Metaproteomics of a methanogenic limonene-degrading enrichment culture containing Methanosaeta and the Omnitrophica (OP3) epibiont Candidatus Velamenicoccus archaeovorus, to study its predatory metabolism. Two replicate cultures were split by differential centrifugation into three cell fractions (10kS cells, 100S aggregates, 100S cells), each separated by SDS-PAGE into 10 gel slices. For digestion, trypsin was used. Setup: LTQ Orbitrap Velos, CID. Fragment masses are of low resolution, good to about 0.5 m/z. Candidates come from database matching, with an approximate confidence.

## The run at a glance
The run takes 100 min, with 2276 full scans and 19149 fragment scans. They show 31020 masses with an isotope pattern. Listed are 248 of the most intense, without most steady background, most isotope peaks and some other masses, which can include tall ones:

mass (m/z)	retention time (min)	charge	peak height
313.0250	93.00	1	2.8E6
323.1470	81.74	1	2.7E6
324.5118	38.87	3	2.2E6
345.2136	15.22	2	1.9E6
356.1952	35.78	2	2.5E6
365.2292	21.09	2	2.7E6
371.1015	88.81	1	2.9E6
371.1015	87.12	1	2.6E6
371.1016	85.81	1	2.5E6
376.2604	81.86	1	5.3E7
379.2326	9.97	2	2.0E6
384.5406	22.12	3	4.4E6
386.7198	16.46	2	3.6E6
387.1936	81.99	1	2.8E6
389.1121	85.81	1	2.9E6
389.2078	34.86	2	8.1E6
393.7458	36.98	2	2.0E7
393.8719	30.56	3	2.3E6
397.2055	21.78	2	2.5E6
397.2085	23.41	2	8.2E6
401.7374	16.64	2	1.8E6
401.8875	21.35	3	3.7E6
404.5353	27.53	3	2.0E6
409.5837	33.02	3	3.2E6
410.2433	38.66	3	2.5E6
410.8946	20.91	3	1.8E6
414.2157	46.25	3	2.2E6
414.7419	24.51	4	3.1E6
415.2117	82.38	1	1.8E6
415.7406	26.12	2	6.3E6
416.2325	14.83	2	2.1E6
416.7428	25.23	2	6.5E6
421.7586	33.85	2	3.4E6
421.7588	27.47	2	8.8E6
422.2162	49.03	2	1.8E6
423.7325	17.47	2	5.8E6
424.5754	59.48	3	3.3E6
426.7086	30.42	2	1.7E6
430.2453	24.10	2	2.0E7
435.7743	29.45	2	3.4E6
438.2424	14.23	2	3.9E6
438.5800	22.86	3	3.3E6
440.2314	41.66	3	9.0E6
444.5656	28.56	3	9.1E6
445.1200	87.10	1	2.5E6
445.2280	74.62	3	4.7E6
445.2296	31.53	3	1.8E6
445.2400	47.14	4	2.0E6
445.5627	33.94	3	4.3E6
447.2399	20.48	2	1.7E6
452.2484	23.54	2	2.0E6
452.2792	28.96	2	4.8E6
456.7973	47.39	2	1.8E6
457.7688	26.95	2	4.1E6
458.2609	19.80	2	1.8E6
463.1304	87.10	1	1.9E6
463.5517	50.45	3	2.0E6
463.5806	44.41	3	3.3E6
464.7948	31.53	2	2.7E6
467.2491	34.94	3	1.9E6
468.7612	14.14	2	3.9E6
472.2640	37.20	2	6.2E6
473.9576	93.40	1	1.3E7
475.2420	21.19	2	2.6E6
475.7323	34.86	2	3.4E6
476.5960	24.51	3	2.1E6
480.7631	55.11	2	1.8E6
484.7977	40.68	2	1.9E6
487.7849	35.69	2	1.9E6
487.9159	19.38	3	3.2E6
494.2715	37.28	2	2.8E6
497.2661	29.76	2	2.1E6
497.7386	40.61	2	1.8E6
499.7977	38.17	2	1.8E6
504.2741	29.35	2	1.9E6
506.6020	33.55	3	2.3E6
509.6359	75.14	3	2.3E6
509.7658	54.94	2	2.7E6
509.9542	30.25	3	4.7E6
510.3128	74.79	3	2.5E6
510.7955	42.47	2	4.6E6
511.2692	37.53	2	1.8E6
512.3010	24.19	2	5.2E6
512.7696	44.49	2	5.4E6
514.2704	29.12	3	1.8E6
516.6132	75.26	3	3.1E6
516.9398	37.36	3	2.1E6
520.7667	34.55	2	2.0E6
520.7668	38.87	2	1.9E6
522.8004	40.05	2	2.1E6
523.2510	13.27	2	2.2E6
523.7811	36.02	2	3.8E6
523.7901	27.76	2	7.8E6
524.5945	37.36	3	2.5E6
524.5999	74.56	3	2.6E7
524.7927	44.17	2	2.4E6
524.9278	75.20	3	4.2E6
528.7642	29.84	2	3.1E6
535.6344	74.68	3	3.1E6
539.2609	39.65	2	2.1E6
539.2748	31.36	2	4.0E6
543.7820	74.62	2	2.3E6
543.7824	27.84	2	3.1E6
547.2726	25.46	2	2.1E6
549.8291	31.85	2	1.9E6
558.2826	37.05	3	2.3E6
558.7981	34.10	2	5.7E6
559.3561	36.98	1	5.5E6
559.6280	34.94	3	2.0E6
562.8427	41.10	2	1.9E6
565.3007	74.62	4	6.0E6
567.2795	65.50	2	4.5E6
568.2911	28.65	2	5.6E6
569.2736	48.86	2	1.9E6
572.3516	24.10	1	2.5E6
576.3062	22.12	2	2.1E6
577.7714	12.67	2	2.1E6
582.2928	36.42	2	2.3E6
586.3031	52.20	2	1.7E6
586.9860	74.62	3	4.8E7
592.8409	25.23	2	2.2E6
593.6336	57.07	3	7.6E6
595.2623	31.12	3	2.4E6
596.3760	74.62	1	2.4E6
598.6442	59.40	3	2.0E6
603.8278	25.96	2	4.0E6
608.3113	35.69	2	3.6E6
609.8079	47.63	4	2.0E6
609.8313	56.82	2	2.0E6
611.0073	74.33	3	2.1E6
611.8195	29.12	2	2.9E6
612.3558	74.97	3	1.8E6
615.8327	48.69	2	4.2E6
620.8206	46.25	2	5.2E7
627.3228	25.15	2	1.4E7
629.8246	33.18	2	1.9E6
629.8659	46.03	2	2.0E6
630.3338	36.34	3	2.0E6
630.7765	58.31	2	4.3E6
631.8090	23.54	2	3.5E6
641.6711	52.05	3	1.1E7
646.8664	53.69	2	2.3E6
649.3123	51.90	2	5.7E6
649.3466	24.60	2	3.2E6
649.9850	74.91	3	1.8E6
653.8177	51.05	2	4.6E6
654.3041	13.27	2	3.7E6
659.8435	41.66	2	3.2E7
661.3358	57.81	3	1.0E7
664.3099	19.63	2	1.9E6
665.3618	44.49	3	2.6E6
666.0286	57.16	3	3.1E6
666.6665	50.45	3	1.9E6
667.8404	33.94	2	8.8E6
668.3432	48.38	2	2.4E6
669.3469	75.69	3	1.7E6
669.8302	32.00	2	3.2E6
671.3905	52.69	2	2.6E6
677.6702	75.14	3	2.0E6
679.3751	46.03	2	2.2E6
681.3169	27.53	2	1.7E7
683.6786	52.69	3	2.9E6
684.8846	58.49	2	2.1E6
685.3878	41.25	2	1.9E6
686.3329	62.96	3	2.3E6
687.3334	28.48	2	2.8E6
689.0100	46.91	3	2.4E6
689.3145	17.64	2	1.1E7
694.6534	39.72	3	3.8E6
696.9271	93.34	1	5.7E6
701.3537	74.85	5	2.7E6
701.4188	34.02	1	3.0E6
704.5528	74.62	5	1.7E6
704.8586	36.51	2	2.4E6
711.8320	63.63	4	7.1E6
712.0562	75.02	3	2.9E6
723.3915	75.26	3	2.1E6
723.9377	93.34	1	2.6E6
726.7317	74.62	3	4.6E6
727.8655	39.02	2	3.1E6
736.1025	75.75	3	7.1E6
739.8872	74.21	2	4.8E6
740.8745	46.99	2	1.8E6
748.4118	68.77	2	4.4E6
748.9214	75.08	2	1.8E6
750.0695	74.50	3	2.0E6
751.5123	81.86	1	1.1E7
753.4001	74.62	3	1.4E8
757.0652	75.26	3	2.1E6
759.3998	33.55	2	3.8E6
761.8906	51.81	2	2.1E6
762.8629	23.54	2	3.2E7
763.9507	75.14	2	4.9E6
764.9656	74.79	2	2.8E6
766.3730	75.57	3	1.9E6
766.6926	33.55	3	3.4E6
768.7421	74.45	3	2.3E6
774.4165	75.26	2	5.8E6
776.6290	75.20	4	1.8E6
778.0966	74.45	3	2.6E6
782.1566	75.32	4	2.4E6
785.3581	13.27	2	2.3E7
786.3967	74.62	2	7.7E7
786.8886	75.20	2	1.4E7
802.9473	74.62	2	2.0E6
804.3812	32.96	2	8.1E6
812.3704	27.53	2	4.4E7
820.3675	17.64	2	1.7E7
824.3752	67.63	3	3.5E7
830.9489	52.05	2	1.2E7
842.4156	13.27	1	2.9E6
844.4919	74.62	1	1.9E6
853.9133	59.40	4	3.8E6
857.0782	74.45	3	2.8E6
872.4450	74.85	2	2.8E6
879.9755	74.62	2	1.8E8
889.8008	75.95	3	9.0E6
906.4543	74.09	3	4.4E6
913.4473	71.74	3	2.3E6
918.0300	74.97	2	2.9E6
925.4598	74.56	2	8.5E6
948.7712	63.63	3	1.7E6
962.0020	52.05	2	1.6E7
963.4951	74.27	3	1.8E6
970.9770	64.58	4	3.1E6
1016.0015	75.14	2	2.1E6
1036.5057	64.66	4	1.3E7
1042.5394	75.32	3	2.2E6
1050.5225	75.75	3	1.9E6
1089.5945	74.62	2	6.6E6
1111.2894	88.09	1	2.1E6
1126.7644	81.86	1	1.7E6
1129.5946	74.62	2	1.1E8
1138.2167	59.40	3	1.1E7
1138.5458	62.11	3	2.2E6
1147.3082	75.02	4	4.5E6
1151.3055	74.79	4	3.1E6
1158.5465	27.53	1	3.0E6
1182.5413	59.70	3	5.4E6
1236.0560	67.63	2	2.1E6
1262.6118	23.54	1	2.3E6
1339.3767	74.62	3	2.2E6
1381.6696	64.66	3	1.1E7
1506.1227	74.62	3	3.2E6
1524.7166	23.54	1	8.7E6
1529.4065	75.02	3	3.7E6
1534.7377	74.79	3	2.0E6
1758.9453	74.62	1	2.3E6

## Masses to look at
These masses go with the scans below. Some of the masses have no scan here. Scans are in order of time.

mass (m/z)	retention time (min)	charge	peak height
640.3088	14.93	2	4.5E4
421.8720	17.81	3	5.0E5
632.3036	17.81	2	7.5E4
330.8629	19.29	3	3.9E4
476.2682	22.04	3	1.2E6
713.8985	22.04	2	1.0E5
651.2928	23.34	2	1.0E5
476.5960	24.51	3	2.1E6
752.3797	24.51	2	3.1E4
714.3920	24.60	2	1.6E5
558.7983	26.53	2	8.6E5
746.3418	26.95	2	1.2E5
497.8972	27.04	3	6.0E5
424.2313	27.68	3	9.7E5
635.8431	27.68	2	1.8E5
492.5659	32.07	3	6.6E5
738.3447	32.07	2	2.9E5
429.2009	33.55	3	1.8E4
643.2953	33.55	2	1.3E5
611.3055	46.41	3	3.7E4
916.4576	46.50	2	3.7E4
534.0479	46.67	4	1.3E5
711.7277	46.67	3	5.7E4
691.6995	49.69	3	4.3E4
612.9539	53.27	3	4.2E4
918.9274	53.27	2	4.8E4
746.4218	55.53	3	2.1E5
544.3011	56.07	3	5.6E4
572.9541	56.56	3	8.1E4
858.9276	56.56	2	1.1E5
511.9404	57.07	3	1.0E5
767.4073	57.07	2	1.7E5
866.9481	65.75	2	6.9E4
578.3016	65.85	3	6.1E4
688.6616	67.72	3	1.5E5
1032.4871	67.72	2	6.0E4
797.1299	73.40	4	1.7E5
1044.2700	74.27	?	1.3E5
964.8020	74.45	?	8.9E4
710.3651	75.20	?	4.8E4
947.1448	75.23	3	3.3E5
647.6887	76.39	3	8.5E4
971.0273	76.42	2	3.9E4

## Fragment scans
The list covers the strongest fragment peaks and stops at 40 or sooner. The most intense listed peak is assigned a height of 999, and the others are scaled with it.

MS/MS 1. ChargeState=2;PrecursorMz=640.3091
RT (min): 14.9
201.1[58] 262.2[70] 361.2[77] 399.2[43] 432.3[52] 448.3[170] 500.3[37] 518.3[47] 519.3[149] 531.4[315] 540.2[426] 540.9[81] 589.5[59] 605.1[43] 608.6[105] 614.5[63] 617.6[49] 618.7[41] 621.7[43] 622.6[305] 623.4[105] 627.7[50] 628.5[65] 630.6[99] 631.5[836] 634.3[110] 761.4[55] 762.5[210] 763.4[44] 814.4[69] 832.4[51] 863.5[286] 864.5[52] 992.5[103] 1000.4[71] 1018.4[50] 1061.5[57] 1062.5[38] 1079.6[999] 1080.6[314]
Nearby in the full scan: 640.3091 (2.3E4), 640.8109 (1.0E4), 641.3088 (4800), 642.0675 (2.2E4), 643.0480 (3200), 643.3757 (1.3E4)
Assigned peaks: 262.2 is y2, 361.2 is y3, 448.3 is y4, 519.3 is y5, 634.3 is y6, 762.5 is y7, 863.5 is y8, 432.3 is y8^2, 992.5 is y9, 1079.6 is y10, 540.2 is y10^2, 201.1 is b2, 518.3 is b5, 761.4 is b7, 832.4 is b8, 1018.4 is b10, 1061.5 is y10-18, 531.4 is y10-18^2, 399.2 is b4-18, 500.3 is b5-18, 814.4 is b8-18, 1000.4 is b10-18, 631.5 is precursor-18^2, 763.4 is y7 13C, 864.5 is y8 13C, 1080.6 is y10 13C
Candidate: TVSETQDASVSR
Confidence in the match: confident
Other possibilities: n/a

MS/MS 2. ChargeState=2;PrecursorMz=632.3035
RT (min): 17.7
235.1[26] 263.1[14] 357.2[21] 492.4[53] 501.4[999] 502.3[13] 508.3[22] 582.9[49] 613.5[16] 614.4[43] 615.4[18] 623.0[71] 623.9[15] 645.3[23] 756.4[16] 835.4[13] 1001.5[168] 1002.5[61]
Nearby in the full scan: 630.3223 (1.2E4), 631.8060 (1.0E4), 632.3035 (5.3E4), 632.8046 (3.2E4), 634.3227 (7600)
Assigned peaks: 508.3 is y4, 645.3 is y5, 1001.5 is y9, 501.4 is y9^2, 582.9 is y10^2, 756.4 is b7, 492.4 is y9-18^2, 835.4 is b8-18, 235.1 is a2, 1002.5 is y9 13C
Candidate: VYPGSDHPYTK
Confidence in the match: fairly confident
Other possibilities: n/a

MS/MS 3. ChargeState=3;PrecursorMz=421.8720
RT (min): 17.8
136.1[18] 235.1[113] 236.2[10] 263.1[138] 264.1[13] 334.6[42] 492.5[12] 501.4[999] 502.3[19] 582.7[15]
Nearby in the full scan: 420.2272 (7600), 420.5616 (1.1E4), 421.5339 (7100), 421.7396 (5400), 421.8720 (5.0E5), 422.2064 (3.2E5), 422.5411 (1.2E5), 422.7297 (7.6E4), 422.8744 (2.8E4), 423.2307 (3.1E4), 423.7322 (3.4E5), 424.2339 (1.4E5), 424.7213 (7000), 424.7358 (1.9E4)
Assigned peaks: 501.4 is y9^2, 334.6 is y9^3, 263.1 is b2, 235.1 is a2, 136.1 is Y immonium
Candidate: VYPGSDHPYTK
Confidence in the match: tentative
Other possibilities: n/a

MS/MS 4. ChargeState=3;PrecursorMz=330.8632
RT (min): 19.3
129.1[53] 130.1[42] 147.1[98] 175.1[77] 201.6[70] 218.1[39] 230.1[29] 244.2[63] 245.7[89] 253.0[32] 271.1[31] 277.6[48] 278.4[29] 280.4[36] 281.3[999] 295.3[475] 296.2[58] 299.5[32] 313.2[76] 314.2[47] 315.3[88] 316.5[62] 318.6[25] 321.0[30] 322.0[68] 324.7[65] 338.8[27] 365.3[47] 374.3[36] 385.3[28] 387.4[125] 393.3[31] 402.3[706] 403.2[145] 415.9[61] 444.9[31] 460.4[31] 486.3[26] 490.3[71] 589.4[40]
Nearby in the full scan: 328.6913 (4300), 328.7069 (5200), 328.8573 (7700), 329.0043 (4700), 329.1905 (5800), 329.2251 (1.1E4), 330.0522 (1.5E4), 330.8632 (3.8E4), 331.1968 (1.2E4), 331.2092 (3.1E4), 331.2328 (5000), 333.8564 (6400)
Assigned peaks: 147.1 is y1, 244.2 is y2, 315.3 is y3, 402.3 is y4, 460.4 is y9^2, 393.3 is b4, 490.3 is b5, 245.7 is b5^2, 589.4 is b6, 295.3 is b6^2, 338.8 is b7^2, 374.3 is b8^2, 129.1 is y1-18, 403.2 is y4 13C
Candidate: AAHLPVSAPK
Confidence in the match: confident
Other possibilities: n/a

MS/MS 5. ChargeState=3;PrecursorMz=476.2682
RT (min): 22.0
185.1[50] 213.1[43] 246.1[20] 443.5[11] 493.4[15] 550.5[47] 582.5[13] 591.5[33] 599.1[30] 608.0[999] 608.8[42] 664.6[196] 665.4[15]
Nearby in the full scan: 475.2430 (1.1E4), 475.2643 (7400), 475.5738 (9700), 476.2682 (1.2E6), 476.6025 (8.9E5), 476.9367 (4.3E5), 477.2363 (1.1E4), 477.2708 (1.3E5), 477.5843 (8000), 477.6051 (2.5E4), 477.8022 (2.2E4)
Assigned peaks: 246.1 is y2, 550.5 is y10^2, 608.0 is y11^2, 664.6 is y12^2, 213.1 is b2, 591.5 is b11^2, 185.1 is a2
Candidate: VLDNGTVQKPEVK
Confidence in the match: fairly confident
Other possibilities: n/a

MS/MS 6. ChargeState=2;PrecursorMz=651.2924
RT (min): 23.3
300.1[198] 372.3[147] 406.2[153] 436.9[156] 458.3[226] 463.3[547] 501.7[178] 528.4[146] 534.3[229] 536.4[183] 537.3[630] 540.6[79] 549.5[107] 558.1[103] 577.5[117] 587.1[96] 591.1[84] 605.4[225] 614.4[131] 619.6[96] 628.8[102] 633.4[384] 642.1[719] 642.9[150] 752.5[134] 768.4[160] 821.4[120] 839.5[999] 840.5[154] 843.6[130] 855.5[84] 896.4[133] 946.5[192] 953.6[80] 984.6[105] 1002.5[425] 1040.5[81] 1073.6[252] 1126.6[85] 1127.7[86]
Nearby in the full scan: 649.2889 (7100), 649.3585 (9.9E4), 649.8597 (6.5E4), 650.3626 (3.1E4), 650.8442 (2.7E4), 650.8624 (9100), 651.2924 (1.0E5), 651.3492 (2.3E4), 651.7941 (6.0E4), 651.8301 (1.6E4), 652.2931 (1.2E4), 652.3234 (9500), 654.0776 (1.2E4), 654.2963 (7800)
Assigned peaks: 406.2 is y4, 534.3 is y6, 605.4 is y7, 752.5 is y8, 839.5 is y9, 1002.5 is y10, 501.7 is y10^2, 1073.6 is y11, 537.3 is y11^2, 300.1 is b3, 768.4 is b7, 896.4 is b9, 953.6 is b10, 1040.5 is b11, 1127.7 is b12, 463.3 is y5 or b4, 821.4 is b8-18 or y9-18, 642.1 is precursor-18^2, 840.5 is y9 13C
Candidate: DIAYSM(+15.99)AAGGSSR
Confidence in the match: confident
Other possibilities: n/a

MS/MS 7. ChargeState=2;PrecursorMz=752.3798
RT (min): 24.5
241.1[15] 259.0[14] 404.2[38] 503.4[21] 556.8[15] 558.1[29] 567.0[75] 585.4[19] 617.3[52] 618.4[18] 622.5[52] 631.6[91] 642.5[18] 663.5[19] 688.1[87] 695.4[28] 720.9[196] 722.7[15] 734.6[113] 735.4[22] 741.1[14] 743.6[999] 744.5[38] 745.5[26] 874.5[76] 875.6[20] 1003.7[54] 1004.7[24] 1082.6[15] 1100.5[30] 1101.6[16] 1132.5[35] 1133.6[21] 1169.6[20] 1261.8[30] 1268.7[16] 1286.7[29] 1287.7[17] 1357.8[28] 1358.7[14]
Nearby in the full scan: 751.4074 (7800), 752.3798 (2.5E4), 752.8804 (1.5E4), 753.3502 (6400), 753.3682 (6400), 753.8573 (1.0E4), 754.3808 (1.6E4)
Assigned peaks: 404.2 is y4, 503.4 is y5, 617.3 is y6, 874.5 is y8, 1003.7 is y9, 1132.5 is y10, 567.0 is y10^2, 1261.8 is y11, 631.6 is y11^2, 688.1 is y12^2, 1100.5 is b9, 1286.7 is b11, 558.1 is y10-18^2, 622.5 is y11-18^2, 1268.7 is b11-18, 743.6 is precursor-18^2, 618.4 is y6 13C, 875.6 is y8 13C, 1004.7 is y9 13C, 1101.6 is b9 13C, 1133.6 is y10 13C, 1287.7 is b11 13C
Candidate: ELEEEEKNVSVAK
Confidence in the match: confident
Other possibilities: n/a

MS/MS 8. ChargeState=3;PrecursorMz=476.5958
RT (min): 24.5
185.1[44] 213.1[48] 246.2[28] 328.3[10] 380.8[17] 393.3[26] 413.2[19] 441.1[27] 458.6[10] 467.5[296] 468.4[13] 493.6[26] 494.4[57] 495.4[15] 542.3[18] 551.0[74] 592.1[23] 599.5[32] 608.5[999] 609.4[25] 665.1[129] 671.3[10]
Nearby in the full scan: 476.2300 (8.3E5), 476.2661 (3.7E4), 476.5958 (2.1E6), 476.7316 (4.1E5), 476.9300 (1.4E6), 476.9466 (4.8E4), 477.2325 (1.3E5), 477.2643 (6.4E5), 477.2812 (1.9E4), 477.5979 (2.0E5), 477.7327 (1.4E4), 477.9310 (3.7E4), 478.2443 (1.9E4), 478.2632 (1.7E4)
Assigned peaks: 246.2 is y2, 493.6 is y9^2, 551.0 is y10^2, 608.5 is y11^2, 665.1 is y12^2, 213.1 is b2, 592.1 is b11^2, 599.5 is y11-18^2, 185.1 is a2
Candidate: VLDN(+0.98)GTVQKPEVK
Confidence in the match: fairly confident
Other possibilities: n/a

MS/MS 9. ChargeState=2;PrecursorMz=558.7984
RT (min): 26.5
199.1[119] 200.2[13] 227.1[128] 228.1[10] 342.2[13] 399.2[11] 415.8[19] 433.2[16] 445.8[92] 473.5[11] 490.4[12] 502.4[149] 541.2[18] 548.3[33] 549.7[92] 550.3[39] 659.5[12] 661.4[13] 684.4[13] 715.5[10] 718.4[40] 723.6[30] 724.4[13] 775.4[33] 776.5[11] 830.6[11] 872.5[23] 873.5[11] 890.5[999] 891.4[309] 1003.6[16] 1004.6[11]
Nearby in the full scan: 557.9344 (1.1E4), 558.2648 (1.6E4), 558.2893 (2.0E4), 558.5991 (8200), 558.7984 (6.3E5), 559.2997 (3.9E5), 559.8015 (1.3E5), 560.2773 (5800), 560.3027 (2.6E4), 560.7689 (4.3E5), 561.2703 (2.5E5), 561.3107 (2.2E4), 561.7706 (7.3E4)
Assigned peaks: 890.5 is y9, 445.8 is y9^2, 502.4 is y10^2, 227.1 is b2, 872.5 is y9-18, 199.1 is a2, 549.7 is precursor-18^2, 891.4 is y9 13C
Candidate: IINGGLDTEGK
Confidence in the match: fairly confident
Other possibilities: n/a

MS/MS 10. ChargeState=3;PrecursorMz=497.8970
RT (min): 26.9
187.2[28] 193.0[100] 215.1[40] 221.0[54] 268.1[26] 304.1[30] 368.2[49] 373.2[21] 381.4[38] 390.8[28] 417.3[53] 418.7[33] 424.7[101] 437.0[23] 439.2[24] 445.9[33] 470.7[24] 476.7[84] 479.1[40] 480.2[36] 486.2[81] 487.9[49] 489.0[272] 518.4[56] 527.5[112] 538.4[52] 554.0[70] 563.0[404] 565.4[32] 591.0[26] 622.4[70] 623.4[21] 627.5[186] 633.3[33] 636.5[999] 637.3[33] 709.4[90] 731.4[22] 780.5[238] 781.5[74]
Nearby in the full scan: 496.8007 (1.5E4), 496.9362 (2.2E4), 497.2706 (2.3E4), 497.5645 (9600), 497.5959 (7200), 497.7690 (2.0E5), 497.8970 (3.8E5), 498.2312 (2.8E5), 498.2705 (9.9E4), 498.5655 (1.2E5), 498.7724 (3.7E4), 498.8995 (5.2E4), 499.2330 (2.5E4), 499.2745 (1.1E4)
Assigned peaks: 304.1 is y2, 417.3 is y3, 633.3 is y5, 381.4 is y6^2, 445.9 is y7^2, 527.5 is y8^2, 563.0 is y9^2, 636.5 is y10^2, 424.7 is y10^3, 221.0 is b2, 368.2 is b3, 439.2 is b4, 731.4 is b6, 487.9 is b8^2, 538.4 is b9^2, 627.5 is y10-18^2, 193.0 is a2
Candidate: GYM(+15.99)AYEKDTLER
Confidence in the match: confident
Other possibilities: n/a

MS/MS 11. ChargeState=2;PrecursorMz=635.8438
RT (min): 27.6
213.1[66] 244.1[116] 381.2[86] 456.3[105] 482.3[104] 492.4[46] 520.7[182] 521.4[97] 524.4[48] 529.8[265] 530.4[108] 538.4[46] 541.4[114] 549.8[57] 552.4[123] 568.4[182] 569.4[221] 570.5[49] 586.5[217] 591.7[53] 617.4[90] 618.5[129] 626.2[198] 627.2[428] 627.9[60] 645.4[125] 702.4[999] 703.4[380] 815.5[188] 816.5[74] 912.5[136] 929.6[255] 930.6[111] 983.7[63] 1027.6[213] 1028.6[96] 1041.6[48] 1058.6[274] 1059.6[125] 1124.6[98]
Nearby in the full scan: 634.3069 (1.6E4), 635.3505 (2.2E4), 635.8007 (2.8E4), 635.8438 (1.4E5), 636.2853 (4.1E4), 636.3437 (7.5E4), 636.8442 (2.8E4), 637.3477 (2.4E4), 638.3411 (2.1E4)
Assigned peaks: 244.1 is y2, 381.2 is y3, 482.3 is y4, 645.4 is y5, 702.4 is y6, 815.5 is y7, 929.6 is y8, 1058.6 is y9, 529.8 is y9^2, 586.5 is y10^2, 213.1 is b2, 456.3 is b4, 569.4 is b5, 1027.6 is b9, 1124.6 is b10, 912.5 is y8-17, 1041.6 is y9-17, 552.4 is b5-17, 541.4 is a5, 627.2 is precursor-18^2, 570.5 is b5 13C, 703.4 is y6 13C, 816.5 is y7 13C, 930.6 is y8 13C, 1028.6 is b9 13C, 1059.6 is y9 13C
Candidate: VLENIGYTHPK
Confidence in the match: confident
Other possibilities: n/a

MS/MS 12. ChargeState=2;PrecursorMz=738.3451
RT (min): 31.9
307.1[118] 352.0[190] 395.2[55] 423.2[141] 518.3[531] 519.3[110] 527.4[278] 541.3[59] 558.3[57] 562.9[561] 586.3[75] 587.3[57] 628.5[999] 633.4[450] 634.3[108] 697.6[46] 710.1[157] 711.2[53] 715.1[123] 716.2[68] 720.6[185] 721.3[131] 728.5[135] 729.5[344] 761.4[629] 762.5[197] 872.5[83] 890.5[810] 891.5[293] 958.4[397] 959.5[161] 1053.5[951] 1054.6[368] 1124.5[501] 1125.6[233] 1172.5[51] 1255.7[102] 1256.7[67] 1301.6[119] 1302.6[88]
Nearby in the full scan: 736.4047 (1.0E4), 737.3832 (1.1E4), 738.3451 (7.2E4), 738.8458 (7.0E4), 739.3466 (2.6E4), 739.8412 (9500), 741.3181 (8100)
Compared with scan 10, the neutral mass is about 15.99 Da lighter. Shared peaks include that scan's y5, y8^2 and y9^2. Shifted by that mass, divided by the ion's charge: that scan's b3 to 352.0, b4 to 423.2, y10^2 to 628.5.
Assigned peaks: 518.3 is y4, 633.4 is y5, 761.4 is y6, 890.5 is y7, 1053.5 is y8, 527.4 is y8^2, 1124.5 is y9, 562.9 is y9^2, 1255.7 is y10, 628.5 is y10^2, 710.1 is y11^2, 352.0 is b3, 423.2 is b4, 586.3 is b5, 958.4 is b8, 1172.5 is b10, 1301.6 is b11, 872.5 is y7-18, 395.2 is a4, 558.3 is a5, 729.5 is precursor-18^2, 519.3 is y4 13C, 634.3 is y5 13C, 762.5 is y6 13C, 891.5 is y7 13C, 959.5 is b8 13C, 1054.6 is y8 13C, 1125.6 is y9 13C, 1256.7 is y10 13C, 1302.6 is b11 13C
Candidate: GYMAYEKDTLER
Confidence in the match: confident
Other possibilities: n/a

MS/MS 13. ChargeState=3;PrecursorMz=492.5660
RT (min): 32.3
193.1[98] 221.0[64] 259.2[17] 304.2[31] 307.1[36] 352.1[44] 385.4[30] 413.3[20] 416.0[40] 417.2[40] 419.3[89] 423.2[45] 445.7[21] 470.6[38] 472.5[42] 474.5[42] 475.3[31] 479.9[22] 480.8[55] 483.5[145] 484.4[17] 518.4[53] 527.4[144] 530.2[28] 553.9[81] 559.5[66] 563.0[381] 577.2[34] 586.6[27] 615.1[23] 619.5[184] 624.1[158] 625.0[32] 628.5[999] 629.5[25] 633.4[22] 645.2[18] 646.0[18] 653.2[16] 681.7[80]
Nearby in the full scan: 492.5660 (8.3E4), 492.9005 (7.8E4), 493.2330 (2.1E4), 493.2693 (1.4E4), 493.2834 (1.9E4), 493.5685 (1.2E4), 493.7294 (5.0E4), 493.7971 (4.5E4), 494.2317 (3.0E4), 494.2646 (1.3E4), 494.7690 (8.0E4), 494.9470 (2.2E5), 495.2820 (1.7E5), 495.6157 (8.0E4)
Same neutral mass as scan 12, at another charge and at about the same time. The peaks in common include that scan's b3, b4, y5, y8^2, y9^2 and y10^2.
Assigned peaks: 304.2 is y2, 417.2 is y3, 633.4 is y5, 445.7 is y7^2, 527.4 is y8^2, 563.0 is y9^2, 628.5 is y10^2, 419.3 is y10^3, 221.0 is b2, 352.1 is b3, 423.2 is b4, 479.9 is b8^2, 530.2 is b9^2, 553.9 is y9-18^2, 619.5 is y10-18^2, 193.1 is a2
Candidate: GYMAYEKDTLER
Confidence in the match: confident
Other possibilities: n/a

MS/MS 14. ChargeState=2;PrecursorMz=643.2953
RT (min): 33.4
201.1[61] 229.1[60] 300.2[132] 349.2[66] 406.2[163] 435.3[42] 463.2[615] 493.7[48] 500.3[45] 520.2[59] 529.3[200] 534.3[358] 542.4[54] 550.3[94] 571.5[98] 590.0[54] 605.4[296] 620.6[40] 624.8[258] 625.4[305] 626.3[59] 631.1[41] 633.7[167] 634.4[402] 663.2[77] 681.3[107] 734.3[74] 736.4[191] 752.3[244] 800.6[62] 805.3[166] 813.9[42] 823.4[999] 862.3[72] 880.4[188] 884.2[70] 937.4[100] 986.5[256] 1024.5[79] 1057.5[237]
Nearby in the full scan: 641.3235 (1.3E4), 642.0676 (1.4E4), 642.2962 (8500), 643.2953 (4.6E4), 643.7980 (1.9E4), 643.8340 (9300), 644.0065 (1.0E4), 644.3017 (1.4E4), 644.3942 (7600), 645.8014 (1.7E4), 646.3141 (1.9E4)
Compared with scan 6, this peptide measures about 15.99 Da lighter. Shared peaks include scan 6's b3, y4, y6 and y7. Shifted by that mass: that scan's b7 to 752.3, b9 to 880.4, b10 to 937.4, b11 to 1024.5, y8 to 736.4.
Assigned peaks: 349.2 is y3, 406.2 is y4, 534.3 is y6, 605.4 is y7, 736.4 is y8, 823.4 is y9, 986.5 is y10, 493.7 is y10^2, 1057.5 is y11, 529.3 is y11^2, 229.1 is b2, 300.2 is b3, 550.3 is b5, 681.3 is b6, 752.3 is b7, 880.4 is b9, 937.4 is b10, 1024.5 is b11, 520.2 is y11-18^2, 663.2 is b6-18, 734.3 is b7-18, 862.3 is b9-18, 201.1 is a2, 435.3 is a4, 463.2 is y5 or b4, 805.3 is b8-18 or y9-18, 634.4 is precursor-18^2
Candidate: DIAYSMAAGGSSR
Confidence in the match: confident
Other possibilities: n/a

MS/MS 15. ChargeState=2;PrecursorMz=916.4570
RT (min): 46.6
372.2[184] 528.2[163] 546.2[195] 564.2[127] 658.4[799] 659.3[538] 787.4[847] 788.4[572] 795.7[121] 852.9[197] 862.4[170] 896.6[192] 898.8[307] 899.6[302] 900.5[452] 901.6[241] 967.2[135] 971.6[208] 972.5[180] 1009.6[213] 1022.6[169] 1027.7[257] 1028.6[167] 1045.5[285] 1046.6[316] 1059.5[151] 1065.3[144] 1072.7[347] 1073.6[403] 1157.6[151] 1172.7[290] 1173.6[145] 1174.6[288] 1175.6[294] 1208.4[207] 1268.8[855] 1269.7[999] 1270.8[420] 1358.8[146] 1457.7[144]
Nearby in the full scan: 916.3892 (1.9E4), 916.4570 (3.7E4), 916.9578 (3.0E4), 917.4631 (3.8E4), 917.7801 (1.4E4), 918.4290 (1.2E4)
Assigned peaks: 658.4 is y6, 787.4 is y7, 900.5 is y8, 971.6 is y9, 1072.7 is y10, 1268.8 is y12, 795.7 is y15^2, 564.2 is b5, 1045.5 is b10, 1174.6 is b11, 1457.7 is b14, 372.2 is b3-18, 546.2 is b5-18, 901.6 is y8 13C
Candidate: EIM(+15.99)SSPVTAIEPDASIR
Confidence in the match: confident
Other possibilities: n/a

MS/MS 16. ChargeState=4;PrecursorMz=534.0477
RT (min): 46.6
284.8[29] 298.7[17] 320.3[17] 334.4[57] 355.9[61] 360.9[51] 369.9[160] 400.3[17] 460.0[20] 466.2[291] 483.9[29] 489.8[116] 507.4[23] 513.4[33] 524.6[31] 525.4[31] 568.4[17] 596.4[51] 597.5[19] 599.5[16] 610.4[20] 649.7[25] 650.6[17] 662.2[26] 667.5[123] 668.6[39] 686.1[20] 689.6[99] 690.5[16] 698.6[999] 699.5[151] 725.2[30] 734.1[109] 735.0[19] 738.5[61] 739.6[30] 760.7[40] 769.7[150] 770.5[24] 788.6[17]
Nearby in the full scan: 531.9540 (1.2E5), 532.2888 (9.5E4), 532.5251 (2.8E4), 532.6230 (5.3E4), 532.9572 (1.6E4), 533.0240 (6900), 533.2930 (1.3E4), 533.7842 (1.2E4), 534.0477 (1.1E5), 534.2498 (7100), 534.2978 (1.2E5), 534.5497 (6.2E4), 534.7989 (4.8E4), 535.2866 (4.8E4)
Assigned peaks: 698.6 is y12^2, 466.2 is y12^3, 734.1 is y13^2, 489.8 is y13^3, 769.7 is y14^2, 596.4 is b6, 667.5 is b7, 738.5 is b8, 369.9 is b8^2, 689.6 is y12-18^2, 597.5 is b6 13C, 668.6 is b7 13C, 739.6 is b8 13C
Candidate: KTLGPVAAPTEVHFVNDLPK
Confidence in the match: fairly confident
Other possibilities: n/a

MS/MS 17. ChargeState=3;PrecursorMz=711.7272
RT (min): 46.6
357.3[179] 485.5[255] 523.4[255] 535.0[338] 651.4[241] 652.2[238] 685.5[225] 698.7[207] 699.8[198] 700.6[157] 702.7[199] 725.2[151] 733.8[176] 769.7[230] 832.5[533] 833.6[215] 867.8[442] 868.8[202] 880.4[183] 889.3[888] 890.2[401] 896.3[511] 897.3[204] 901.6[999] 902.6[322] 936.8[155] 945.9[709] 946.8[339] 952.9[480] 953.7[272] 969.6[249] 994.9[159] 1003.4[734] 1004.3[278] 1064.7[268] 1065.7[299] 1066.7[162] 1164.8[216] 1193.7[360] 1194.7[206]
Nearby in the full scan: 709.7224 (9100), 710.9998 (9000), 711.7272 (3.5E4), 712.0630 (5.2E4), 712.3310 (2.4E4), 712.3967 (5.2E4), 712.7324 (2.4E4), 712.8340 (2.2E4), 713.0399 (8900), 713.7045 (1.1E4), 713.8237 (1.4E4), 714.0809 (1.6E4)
The same neutral mass as scan 16, in a different charge state and at about the same time. Recurring here: that scan's y12^2, y13^2 and y14^2.
Assigned peaks: 357.3 is y3, 685.5 is y6, 832.5 is y7, 969.6 is y8, 485.5 is y8^2, 535.0 is y9^2, 698.7 is y12^2, 733.8 is y13^2, 769.7 is y14^2, 867.8 is y16^2, 896.3 is y17^2, 952.9 is y18^2, 1003.4 is y19^2, 1065.7 is b11, 1164.8 is b12, 651.4 is b13^2, 889.3 is b17^2, 945.9 is b18^2, 725.2 is b14^2 or y13-18^2, 833.6 is y7 13C, 1066.7 is b11 13C
Candidate: KTLGPVAAPTEVHFVNDLPK
Confidence in the match: confident
Other possibilities: n/a

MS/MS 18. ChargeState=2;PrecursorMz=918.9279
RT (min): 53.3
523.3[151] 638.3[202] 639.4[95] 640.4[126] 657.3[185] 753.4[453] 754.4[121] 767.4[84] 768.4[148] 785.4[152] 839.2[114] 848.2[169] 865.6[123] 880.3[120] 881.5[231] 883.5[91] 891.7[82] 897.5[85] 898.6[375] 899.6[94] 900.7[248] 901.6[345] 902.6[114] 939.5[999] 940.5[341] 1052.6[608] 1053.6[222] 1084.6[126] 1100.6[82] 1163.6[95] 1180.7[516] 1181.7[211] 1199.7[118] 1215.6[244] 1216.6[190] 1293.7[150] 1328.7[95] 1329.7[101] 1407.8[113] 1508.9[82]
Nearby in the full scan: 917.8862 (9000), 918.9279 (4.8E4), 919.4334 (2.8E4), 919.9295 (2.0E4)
Assigned peaks: 523.3 is y4, 638.3 is y5, 753.4 is y6, 939.5 is y7, 1052.6 is y8, 1180.7 is y9, 1293.7 is y10, 1407.8 is y11, 1508.9 is y12, 848.2 is y14^2, 883.5 is y15^2, 657.3 is b7, 785.4 is b8, 898.6 is b9, 1084.6 is b10, 1199.7 is b11, 1163.6 is y9-17, 640.4 is b7-17, 767.4 is b8-18, 768.4 is b8-17, 881.5 is b9-17, 754.4 is y6 13C, 899.6 is b9 13C, 940.5 is y7 13C, 1053.6 is y8 13C
Candidate: AAGETNLQIWDDYGQR
Confidence in the match: confident
Other possibilities: n/a

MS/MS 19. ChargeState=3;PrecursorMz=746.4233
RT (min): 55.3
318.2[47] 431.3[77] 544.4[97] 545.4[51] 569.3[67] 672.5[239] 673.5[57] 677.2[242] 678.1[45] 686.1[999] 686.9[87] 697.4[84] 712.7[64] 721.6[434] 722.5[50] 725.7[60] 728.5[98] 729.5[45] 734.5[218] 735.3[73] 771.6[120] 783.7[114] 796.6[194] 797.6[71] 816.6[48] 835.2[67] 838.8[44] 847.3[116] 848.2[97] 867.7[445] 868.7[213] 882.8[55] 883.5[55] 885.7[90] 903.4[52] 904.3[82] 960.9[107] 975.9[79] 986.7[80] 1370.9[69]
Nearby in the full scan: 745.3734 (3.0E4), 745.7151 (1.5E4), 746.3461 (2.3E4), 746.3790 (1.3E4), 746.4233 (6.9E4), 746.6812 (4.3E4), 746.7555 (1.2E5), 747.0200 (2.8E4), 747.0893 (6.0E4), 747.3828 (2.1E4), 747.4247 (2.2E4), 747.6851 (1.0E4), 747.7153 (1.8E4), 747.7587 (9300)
Assigned peaks: 318.2 is y4, 431.3 is y5, 544.4 is y6, 672.5 is y7, 771.6 is y8, 885.7 is y9, 986.7 is y10, 1370.9 is y14, 686.1 is y14^2, 721.6 is y15^2, 835.2 is y17^2, 697.4 is b6, 796.6 is b7, 867.7 is b8, 783.7 is b15^2, 847.3 is b16^2, 904.3 is b17^2, 960.9 is b18^2, 838.8 is b16-18^2, 677.2 is b13^2 or y14-18^2, 673.5 is y7 13C, 797.6 is b7 13C, 868.7 is b8 13C
Candidate: IKTLLQVAPGDDTNVQILGGGK
Confidence in the match: confident
Other possibilities: n/a

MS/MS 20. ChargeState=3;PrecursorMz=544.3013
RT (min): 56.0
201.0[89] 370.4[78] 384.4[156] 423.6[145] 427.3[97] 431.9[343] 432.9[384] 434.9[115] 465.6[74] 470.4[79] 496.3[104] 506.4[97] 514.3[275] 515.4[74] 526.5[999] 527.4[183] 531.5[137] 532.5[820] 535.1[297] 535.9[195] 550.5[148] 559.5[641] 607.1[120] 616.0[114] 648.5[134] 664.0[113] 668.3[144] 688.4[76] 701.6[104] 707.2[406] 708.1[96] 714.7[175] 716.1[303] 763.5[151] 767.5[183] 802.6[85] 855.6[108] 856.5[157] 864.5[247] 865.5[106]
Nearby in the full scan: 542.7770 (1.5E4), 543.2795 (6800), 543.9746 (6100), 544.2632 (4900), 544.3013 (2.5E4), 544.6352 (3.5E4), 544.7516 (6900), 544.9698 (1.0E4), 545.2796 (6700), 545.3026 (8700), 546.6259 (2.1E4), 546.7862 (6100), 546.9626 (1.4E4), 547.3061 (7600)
Assigned peaks: 648.5 is y6, 763.5 is y7, 864.5 is y8, 432.9 is y8^2, 559.5 is y11^2, 616.0 is y12^2, 716.1 is y14^2, 201.0 is b2, 514.3 is b5, 668.3 is b7, 767.5 is b8, 384.4 is b8^2, 434.9 is b9^2, 714.7 is b14^2, 550.5 is y11-18^2, 707.2 is y14-18^2, 496.3 is b5-18, 515.4 is b5 13C, 865.5 is y8 13C
Candidate: VTSLLPGVTDTELTGK
Confidence in the match: tentative
Other possibilities: VTSILPGVTDTELTGK, doubtful
These differ only by I and L, which have the same mass.

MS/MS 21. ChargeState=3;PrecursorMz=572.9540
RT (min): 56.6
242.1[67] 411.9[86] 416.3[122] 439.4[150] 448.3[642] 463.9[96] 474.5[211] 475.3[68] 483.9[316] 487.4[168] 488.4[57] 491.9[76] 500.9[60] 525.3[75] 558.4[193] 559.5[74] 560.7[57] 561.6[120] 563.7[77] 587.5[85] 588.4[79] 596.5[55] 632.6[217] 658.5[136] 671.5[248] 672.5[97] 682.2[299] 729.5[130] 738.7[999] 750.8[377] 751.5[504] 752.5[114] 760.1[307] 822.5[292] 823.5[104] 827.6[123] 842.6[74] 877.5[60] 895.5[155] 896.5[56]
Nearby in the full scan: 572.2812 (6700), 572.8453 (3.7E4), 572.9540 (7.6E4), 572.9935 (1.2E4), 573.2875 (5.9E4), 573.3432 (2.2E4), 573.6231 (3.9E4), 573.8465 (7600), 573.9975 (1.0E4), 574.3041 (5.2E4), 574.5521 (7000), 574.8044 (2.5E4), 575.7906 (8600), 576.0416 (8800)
Assigned peaks: 525.3 is y4, 596.5 is y5, 895.5 is y8, 448.3 is y8^2, 483.9 is y9^2, 760.1 is y13^2, 751.5 is b6, 822.5 is b7, 411.9 is b7^2, 561.6 is b10^2, 877.5 is y8-18, 439.4 is y8-18^2, 752.5 is b6 13C, 823.5 is b7 13C, 896.5 is y8 13C
Candidate: VVFELYAPSDAYSQK
Confidence in the match: confident
Other possibilities: n/a

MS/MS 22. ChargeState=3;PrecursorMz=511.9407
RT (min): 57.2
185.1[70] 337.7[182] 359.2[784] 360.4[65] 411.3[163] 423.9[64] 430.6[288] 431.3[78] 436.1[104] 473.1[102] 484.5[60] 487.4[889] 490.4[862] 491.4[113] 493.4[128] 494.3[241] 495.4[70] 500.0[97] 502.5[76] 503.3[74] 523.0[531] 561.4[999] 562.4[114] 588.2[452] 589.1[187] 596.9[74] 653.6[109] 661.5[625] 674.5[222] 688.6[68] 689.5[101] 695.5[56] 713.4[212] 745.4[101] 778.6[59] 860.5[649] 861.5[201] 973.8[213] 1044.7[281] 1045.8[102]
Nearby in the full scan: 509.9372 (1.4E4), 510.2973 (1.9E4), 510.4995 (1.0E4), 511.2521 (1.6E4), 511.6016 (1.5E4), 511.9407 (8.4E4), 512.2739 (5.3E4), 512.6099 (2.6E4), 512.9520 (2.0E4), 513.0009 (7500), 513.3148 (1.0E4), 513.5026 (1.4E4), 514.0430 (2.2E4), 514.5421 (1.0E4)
Assigned peaks: 359.2 is y3, 490.4 is y4, 561.4 is y5, 674.5 is y6, 337.7 is y6^2, 411.3 is y7^2, 596.9 is y12^2, 661.5 is y13^2, 713.4 is b8, 860.5 is b9, 430.6 is b9^2, 973.8 is b10, 487.4 is b10^2, 1044.7 is b11, 523.0 is b11^2, 695.5 is b8-18, 185.1 is a2, 360.4 is y3 13C, 491.4 is y4 13C, 562.4 is y5 13C, 861.5 is b9 13C, 1045.8 is b11 13C
Candidate: VIEGGSGLFIAMPSR
Confidence in the match: confident
Other possibilities: n/a

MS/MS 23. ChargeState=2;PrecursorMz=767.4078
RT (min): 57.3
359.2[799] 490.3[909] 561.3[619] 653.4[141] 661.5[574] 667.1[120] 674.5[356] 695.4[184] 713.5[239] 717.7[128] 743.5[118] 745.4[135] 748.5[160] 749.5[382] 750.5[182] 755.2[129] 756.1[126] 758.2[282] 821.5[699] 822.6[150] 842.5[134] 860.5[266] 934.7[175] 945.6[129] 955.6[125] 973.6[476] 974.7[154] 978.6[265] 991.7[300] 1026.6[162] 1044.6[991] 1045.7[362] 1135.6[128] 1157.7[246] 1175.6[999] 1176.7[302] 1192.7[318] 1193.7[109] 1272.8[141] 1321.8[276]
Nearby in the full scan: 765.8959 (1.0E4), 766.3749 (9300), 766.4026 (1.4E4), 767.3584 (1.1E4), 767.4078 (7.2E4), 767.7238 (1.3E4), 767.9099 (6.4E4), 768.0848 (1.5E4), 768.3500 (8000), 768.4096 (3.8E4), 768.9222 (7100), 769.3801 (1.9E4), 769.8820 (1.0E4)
Same neutral mass as scan 22, at another charge and at about the same time. The peaks in common include scan 22's b9, b10, b11, y3, y4, y5, y6 and y13^2.
Assigned peaks: 359.2 is y3, 490.3 is y4, 561.3 is y5, 674.5 is y6, 821.5 is y7, 934.7 is y8, 991.7 is y9, 1135.6 is y11, 1192.7 is y12, 1321.8 is y13, 661.5 is y13^2, 713.5 is b8, 860.5 is b9, 973.6 is b10, 1044.6 is b11, 1175.6 is b12, 1272.8 is b13, 695.4 is b8-18, 842.5 is b9-18, 955.6 is b10-18, 1026.6 is b11-18, 1157.7 is b12-18, 822.6 is y7 13C, 974.7 is b10 13C, 1045.7 is b11 13C, 1176.7 is b12 13C, 1193.7 is y12 13C
Candidate: VIEGGSGLFIAMPSR
Confidence in the match: confident
Other possibilities: n/a

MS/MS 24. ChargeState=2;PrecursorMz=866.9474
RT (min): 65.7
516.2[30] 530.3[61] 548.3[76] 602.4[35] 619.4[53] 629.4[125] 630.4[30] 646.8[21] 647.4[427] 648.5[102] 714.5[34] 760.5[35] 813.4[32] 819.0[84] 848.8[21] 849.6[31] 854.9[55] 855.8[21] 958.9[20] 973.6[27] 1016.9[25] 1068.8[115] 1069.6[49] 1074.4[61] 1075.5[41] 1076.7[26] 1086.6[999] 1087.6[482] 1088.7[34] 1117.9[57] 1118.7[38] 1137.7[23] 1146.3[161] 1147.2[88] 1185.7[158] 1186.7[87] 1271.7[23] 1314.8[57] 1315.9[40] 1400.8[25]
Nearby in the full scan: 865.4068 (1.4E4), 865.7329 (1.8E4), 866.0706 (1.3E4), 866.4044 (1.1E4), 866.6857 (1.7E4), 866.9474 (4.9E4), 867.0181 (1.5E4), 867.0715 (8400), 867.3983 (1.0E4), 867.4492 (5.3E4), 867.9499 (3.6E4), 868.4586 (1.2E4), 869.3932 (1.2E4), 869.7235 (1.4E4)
Assigned peaks: 760.5 is y6, 1086.6 is y9, 1185.7 is y10, 1314.8 is y11, 714.5 is y12^2, 548.3 is b5, 973.6 is b9, 1271.7 is b12, 1400.8 is b13, 530.3 is b5-18, 1068.8 is b10-18, 619.4 is a6, 629.4 is b6-18 or y5-18, 647.4 is y5 or b6, 1087.6 is y9 13C, 1186.7 is y10 13C, 1315.9 is y11 13C
Candidate: TGFLEVPQTIGQEWK
Confidence in the match: confident
Other possibilities: n/a

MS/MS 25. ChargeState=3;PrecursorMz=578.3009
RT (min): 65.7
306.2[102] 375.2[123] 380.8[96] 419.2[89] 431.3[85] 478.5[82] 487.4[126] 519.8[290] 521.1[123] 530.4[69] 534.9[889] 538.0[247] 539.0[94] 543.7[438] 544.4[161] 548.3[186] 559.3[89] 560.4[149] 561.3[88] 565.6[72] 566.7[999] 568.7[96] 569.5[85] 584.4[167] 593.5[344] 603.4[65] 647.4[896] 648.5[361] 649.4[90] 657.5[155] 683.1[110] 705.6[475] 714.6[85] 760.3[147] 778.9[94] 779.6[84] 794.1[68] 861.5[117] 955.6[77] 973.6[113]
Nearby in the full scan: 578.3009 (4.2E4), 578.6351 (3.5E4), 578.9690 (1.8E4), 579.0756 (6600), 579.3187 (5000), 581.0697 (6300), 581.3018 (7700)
The same neutral mass as scan 24, in a different charge state and at about the same time. Recurring here: that scan's b5, b9 and y12^2.
Assigned peaks: 380.8 is y6^2, 861.5 is y7, 431.3 is y7^2, 593.5 is y10^2, 714.6 is y12^2, 306.2 is b3, 419.2 is b4, 548.3 is b5, 973.6 is b9, 487.4 is b9^2, 794.1 is b14^2, 584.4 is y10-18^2, 705.6 is y12-18^2, 530.4 is b5-18, 955.6 is b9-18, 478.5 is b9-18^2, 534.9 is b10-18^2 or y9-18^2, 543.7 is y9^2 or b10^2, 647.4 is y5 or b6
Candidate: TGFLEVPQTIGQEWK
Confidence in the match: fairly confident
Other possibilities: n/a

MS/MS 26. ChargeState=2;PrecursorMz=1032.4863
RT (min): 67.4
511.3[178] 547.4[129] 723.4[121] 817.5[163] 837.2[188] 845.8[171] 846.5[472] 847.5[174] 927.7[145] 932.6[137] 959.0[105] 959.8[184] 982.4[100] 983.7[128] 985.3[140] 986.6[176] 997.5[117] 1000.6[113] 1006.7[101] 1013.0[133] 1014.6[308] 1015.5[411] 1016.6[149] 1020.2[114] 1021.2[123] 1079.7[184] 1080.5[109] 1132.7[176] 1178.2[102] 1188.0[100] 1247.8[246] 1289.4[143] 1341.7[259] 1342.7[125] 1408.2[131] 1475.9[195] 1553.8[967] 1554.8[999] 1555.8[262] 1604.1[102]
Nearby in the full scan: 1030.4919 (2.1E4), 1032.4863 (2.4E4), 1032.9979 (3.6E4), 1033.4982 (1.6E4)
Assigned peaks: 817.5 is y7, 932.6 is y8, 1079.7 is y9, 1341.7 is y11, 1553.8 is y13, 927.7 is y15^2, 511.3 is b4, 723.4 is b6, 1132.7 is b9, 1247.8 is b10, 1604.1 is b13, 1080.5 is y9 13C, 1342.7 is y11 13C, 1554.8 is y13 13C
Candidate: PLYHPDYVFDQVEQADK
Confidence in the match: confident
Other possibilities: n/a

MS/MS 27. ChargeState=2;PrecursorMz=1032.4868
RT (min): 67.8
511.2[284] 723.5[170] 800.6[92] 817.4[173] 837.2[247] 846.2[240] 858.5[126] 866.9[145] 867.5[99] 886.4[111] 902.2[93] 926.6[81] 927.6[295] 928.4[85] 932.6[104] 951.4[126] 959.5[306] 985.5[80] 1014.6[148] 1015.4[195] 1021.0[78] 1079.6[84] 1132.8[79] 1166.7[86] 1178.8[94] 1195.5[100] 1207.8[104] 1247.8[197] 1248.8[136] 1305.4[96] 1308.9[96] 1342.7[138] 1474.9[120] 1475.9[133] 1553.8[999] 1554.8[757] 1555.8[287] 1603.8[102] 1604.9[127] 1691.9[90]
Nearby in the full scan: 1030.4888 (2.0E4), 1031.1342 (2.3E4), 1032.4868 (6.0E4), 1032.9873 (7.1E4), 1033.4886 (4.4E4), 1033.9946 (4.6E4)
Same precursor as scan 26 and at about the same time. The peaks in common include scan 26's b9, b10, b13, y7, y8, y9, y13 and y15^2.
Assigned peaks: 817.4 is y7, 932.6 is y8, 1079.6 is y9, 1178.8 is y10, 1553.8 is y13, 846.2 is y14^2, 927.6 is y15^2, 511.2 is b4, 723.5 is b6, 886.4 is b7, 985.5 is b8, 1132.8 is b9, 1247.8 is b10, 1474.9 is b12, 1603.8 is b13, 902.2 is b15^2, 959.5 is b16^2, 800.6 is y7-17, 858.5 is a7, 1248.8 is b10 13C, 1475.9 is b12 13C, 1554.8 is y13 13C
Candidate: PLYHPDYVFDQVEQADK
Confidence in the match: confident
Other possibilities: n/a

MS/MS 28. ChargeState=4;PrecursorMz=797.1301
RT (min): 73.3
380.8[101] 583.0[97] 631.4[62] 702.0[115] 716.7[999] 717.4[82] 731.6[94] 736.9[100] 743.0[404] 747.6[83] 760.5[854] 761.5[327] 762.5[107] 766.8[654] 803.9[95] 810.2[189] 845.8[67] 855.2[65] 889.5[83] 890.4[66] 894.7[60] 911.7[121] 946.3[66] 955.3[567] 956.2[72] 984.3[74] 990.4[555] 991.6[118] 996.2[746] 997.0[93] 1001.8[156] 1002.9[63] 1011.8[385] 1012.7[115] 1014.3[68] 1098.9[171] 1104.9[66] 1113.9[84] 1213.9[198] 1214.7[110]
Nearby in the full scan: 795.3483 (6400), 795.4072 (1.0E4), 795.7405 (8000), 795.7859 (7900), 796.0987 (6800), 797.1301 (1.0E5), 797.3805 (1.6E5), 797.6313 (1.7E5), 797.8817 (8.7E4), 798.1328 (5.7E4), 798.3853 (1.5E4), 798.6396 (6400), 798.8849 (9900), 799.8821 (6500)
Assigned peaks: none made
Candidate: unidentified

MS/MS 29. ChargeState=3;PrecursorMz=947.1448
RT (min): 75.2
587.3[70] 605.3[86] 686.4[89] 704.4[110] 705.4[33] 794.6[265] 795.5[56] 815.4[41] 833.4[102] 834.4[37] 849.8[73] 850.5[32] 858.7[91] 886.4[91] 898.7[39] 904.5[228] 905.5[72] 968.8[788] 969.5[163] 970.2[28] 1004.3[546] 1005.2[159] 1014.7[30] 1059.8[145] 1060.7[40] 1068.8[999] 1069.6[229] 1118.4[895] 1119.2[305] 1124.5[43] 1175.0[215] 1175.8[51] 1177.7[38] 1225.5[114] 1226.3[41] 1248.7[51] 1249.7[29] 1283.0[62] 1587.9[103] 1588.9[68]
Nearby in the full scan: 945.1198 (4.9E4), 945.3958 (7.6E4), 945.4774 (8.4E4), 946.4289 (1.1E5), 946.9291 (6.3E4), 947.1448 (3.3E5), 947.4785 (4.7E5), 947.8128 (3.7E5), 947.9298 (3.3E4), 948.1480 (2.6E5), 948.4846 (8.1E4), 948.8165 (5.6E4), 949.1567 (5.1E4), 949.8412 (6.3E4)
Assigned peaks: 1014.7 is y8, 1177.7 is y9, 1248.7 is y10, 1587.9 is y13, 794.6 is y13^2, 858.7 is y14^2, 968.8 is y16^2, 1004.3 is y17^2, 1068.8 is y18^2, 1118.4 is y19^2, 1175.0 is y20^2, 1225.5 is y21^2, 605.3 is b6, 704.4 is b7, 833.4 is b8, 904.5 is b9, 1124.5 is b11, 1226.3 is b22^2, 850.5 is y7-17, 1059.8 is y18-18^2, 587.3 is b6-18, 686.4 is b7-18, 815.4 is b8-18, 886.4 is b9-18, 705.4 is b7 13C, 834.4 is b8 13C, 905.5 is b9 13C, 1249.7 is y10 13C, 1588.9 is y13 13C
Candidate: AGFDTLVEAGYQPEIAYFEVLHELK
Confidence in the match: confident
Other possibilities: n/a

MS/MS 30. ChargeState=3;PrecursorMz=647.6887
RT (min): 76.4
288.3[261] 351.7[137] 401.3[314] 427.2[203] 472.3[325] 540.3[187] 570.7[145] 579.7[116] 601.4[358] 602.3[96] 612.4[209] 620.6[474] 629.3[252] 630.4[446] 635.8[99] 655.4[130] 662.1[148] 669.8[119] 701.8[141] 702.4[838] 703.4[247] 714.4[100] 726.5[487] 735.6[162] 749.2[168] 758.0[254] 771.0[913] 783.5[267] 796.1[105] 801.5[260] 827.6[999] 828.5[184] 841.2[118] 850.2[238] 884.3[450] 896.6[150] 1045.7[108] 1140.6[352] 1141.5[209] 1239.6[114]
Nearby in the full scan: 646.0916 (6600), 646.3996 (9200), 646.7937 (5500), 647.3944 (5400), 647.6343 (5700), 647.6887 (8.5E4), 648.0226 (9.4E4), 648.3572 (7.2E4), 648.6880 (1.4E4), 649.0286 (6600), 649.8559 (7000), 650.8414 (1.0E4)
Assigned peaks: 288.3 is y2, 401.3 is y3, 472.3 is y4, 601.4 is y5, 702.4 is y6, 351.7 is y6^2, 801.5 is y7, 1045.7 is y9, 579.7 is y10^2, 701.8 is y13^2, 758.0 is y14^2, 850.2 is y16^2, 427.2 is b4, 540.3 is b5, 655.4 is b6, 896.6 is b9, 1140.6 is b11, 1239.6 is b12, 620.6 is b12^2, 735.6 is b14^2, 771.0 is b15^2, 827.6 is b16^2, 884.3 is b17^2, 841.2 is y16-18^2, 662.1 is b13-18^2, 726.5 is b14-18^2, 783.5 is b8 or y7-18, 602.3 is y5 13C, 703.4 is y6 13C, 1141.5 is b11 13C
Candidate: LEAILDGALDEVTEALLR
Confidence in the match: confident
Other possibilities: n/a

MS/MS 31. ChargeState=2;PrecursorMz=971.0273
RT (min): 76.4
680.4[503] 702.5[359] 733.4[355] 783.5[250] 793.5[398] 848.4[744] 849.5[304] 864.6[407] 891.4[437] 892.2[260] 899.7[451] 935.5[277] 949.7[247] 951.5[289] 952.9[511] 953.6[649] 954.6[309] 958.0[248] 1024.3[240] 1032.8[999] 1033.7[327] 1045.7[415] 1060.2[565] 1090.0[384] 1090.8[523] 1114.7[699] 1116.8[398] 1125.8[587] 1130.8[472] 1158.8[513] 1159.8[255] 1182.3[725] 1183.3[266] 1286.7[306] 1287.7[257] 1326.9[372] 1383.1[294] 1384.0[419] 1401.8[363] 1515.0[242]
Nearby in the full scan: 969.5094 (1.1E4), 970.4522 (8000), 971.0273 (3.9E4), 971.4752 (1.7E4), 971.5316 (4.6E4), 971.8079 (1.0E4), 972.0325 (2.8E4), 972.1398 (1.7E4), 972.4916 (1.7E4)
Assigned peaks: 702.5 is y6, 1045.7 is y9, 1158.8 is y10, 1286.7 is y12, 1401.8 is y13, 1515.0 is y14, 783.5 is b8, 1159.8 is y10 13C, 1287.7 is y12 13C
Candidate: LEAILDGALDEVTEALLR
Confidence in the match: fairly confident
Other possibilities: n/a

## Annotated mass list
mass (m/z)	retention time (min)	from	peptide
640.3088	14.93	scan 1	TVSETQDASVSR
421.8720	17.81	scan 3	VYPGSDHPYTK (uncertain)
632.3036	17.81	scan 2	VYPGSDHPYTK
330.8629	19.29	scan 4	AAHLPVSAPK
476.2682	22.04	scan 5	VLDNGTVQKPEVK
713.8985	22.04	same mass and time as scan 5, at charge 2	VLDNGTVQKPEVK
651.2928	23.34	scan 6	DIAYSM(+15.99)AAGGSSR
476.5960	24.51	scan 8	VLDN(+0.98)GTVQKPEVK
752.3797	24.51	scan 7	ELEEEEKNVSVAK
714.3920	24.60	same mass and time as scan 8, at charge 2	VLDN(+0.98)GTVQKPEVK
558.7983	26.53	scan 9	IINGGLDTEGK
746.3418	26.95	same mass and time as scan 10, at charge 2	GYM(+15.99)AYEKDTLER
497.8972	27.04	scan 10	GYM(+15.99)AYEKDTLER
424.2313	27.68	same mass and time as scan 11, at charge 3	VLENIGYTHPK
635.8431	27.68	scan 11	VLENIGYTHPK
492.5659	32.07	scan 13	GYMAYEKDTLER
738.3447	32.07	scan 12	GYMAYEKDTLER
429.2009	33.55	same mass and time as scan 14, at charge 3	DIAYSMAAGGSSR
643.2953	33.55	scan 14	DIAYSMAAGGSSR
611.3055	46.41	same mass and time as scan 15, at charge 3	EIM(+15.99)SSPVTAIEPDASIR
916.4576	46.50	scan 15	EIM(+15.99)SSPVTAIEPDASIR
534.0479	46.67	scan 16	KTLGPVAAPTEVHFVNDLPK
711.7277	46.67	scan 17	KTLGPVAAPTEVHFVNDLPK
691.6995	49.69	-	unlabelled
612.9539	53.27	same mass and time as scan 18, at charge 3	AAGETNLQIWDDYGQR
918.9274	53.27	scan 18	AAGETNLQIWDDYGQR
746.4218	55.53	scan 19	IKTLLQVAPGDDTNVQILGGGK
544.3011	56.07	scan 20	VTSLLPGVTDTELTGK (I or L uncertain)
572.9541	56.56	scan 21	VVFELYAPSDAYSQK
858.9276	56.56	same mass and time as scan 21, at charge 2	VVFELYAPSDAYSQK
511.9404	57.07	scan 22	VIEGGSGLFIAMPSR
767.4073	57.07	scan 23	VIEGGSGLFIAMPSR
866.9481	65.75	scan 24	TGFLEVPQTIGQEWK
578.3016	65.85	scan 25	TGFLEVPQTIGQEWK
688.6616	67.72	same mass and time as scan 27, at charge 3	PLYHPDYVFDQVEQADK
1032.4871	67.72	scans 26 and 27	PLYHPDYVFDQVEQADK
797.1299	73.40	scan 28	unlabelled
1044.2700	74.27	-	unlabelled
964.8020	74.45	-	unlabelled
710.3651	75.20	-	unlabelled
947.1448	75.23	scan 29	AGFDTLVEAGYQPEIAYFEVLHELK
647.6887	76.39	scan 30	LEAILDGALDEVTEALLR
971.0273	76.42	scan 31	LEAILDGALDEVTEALLR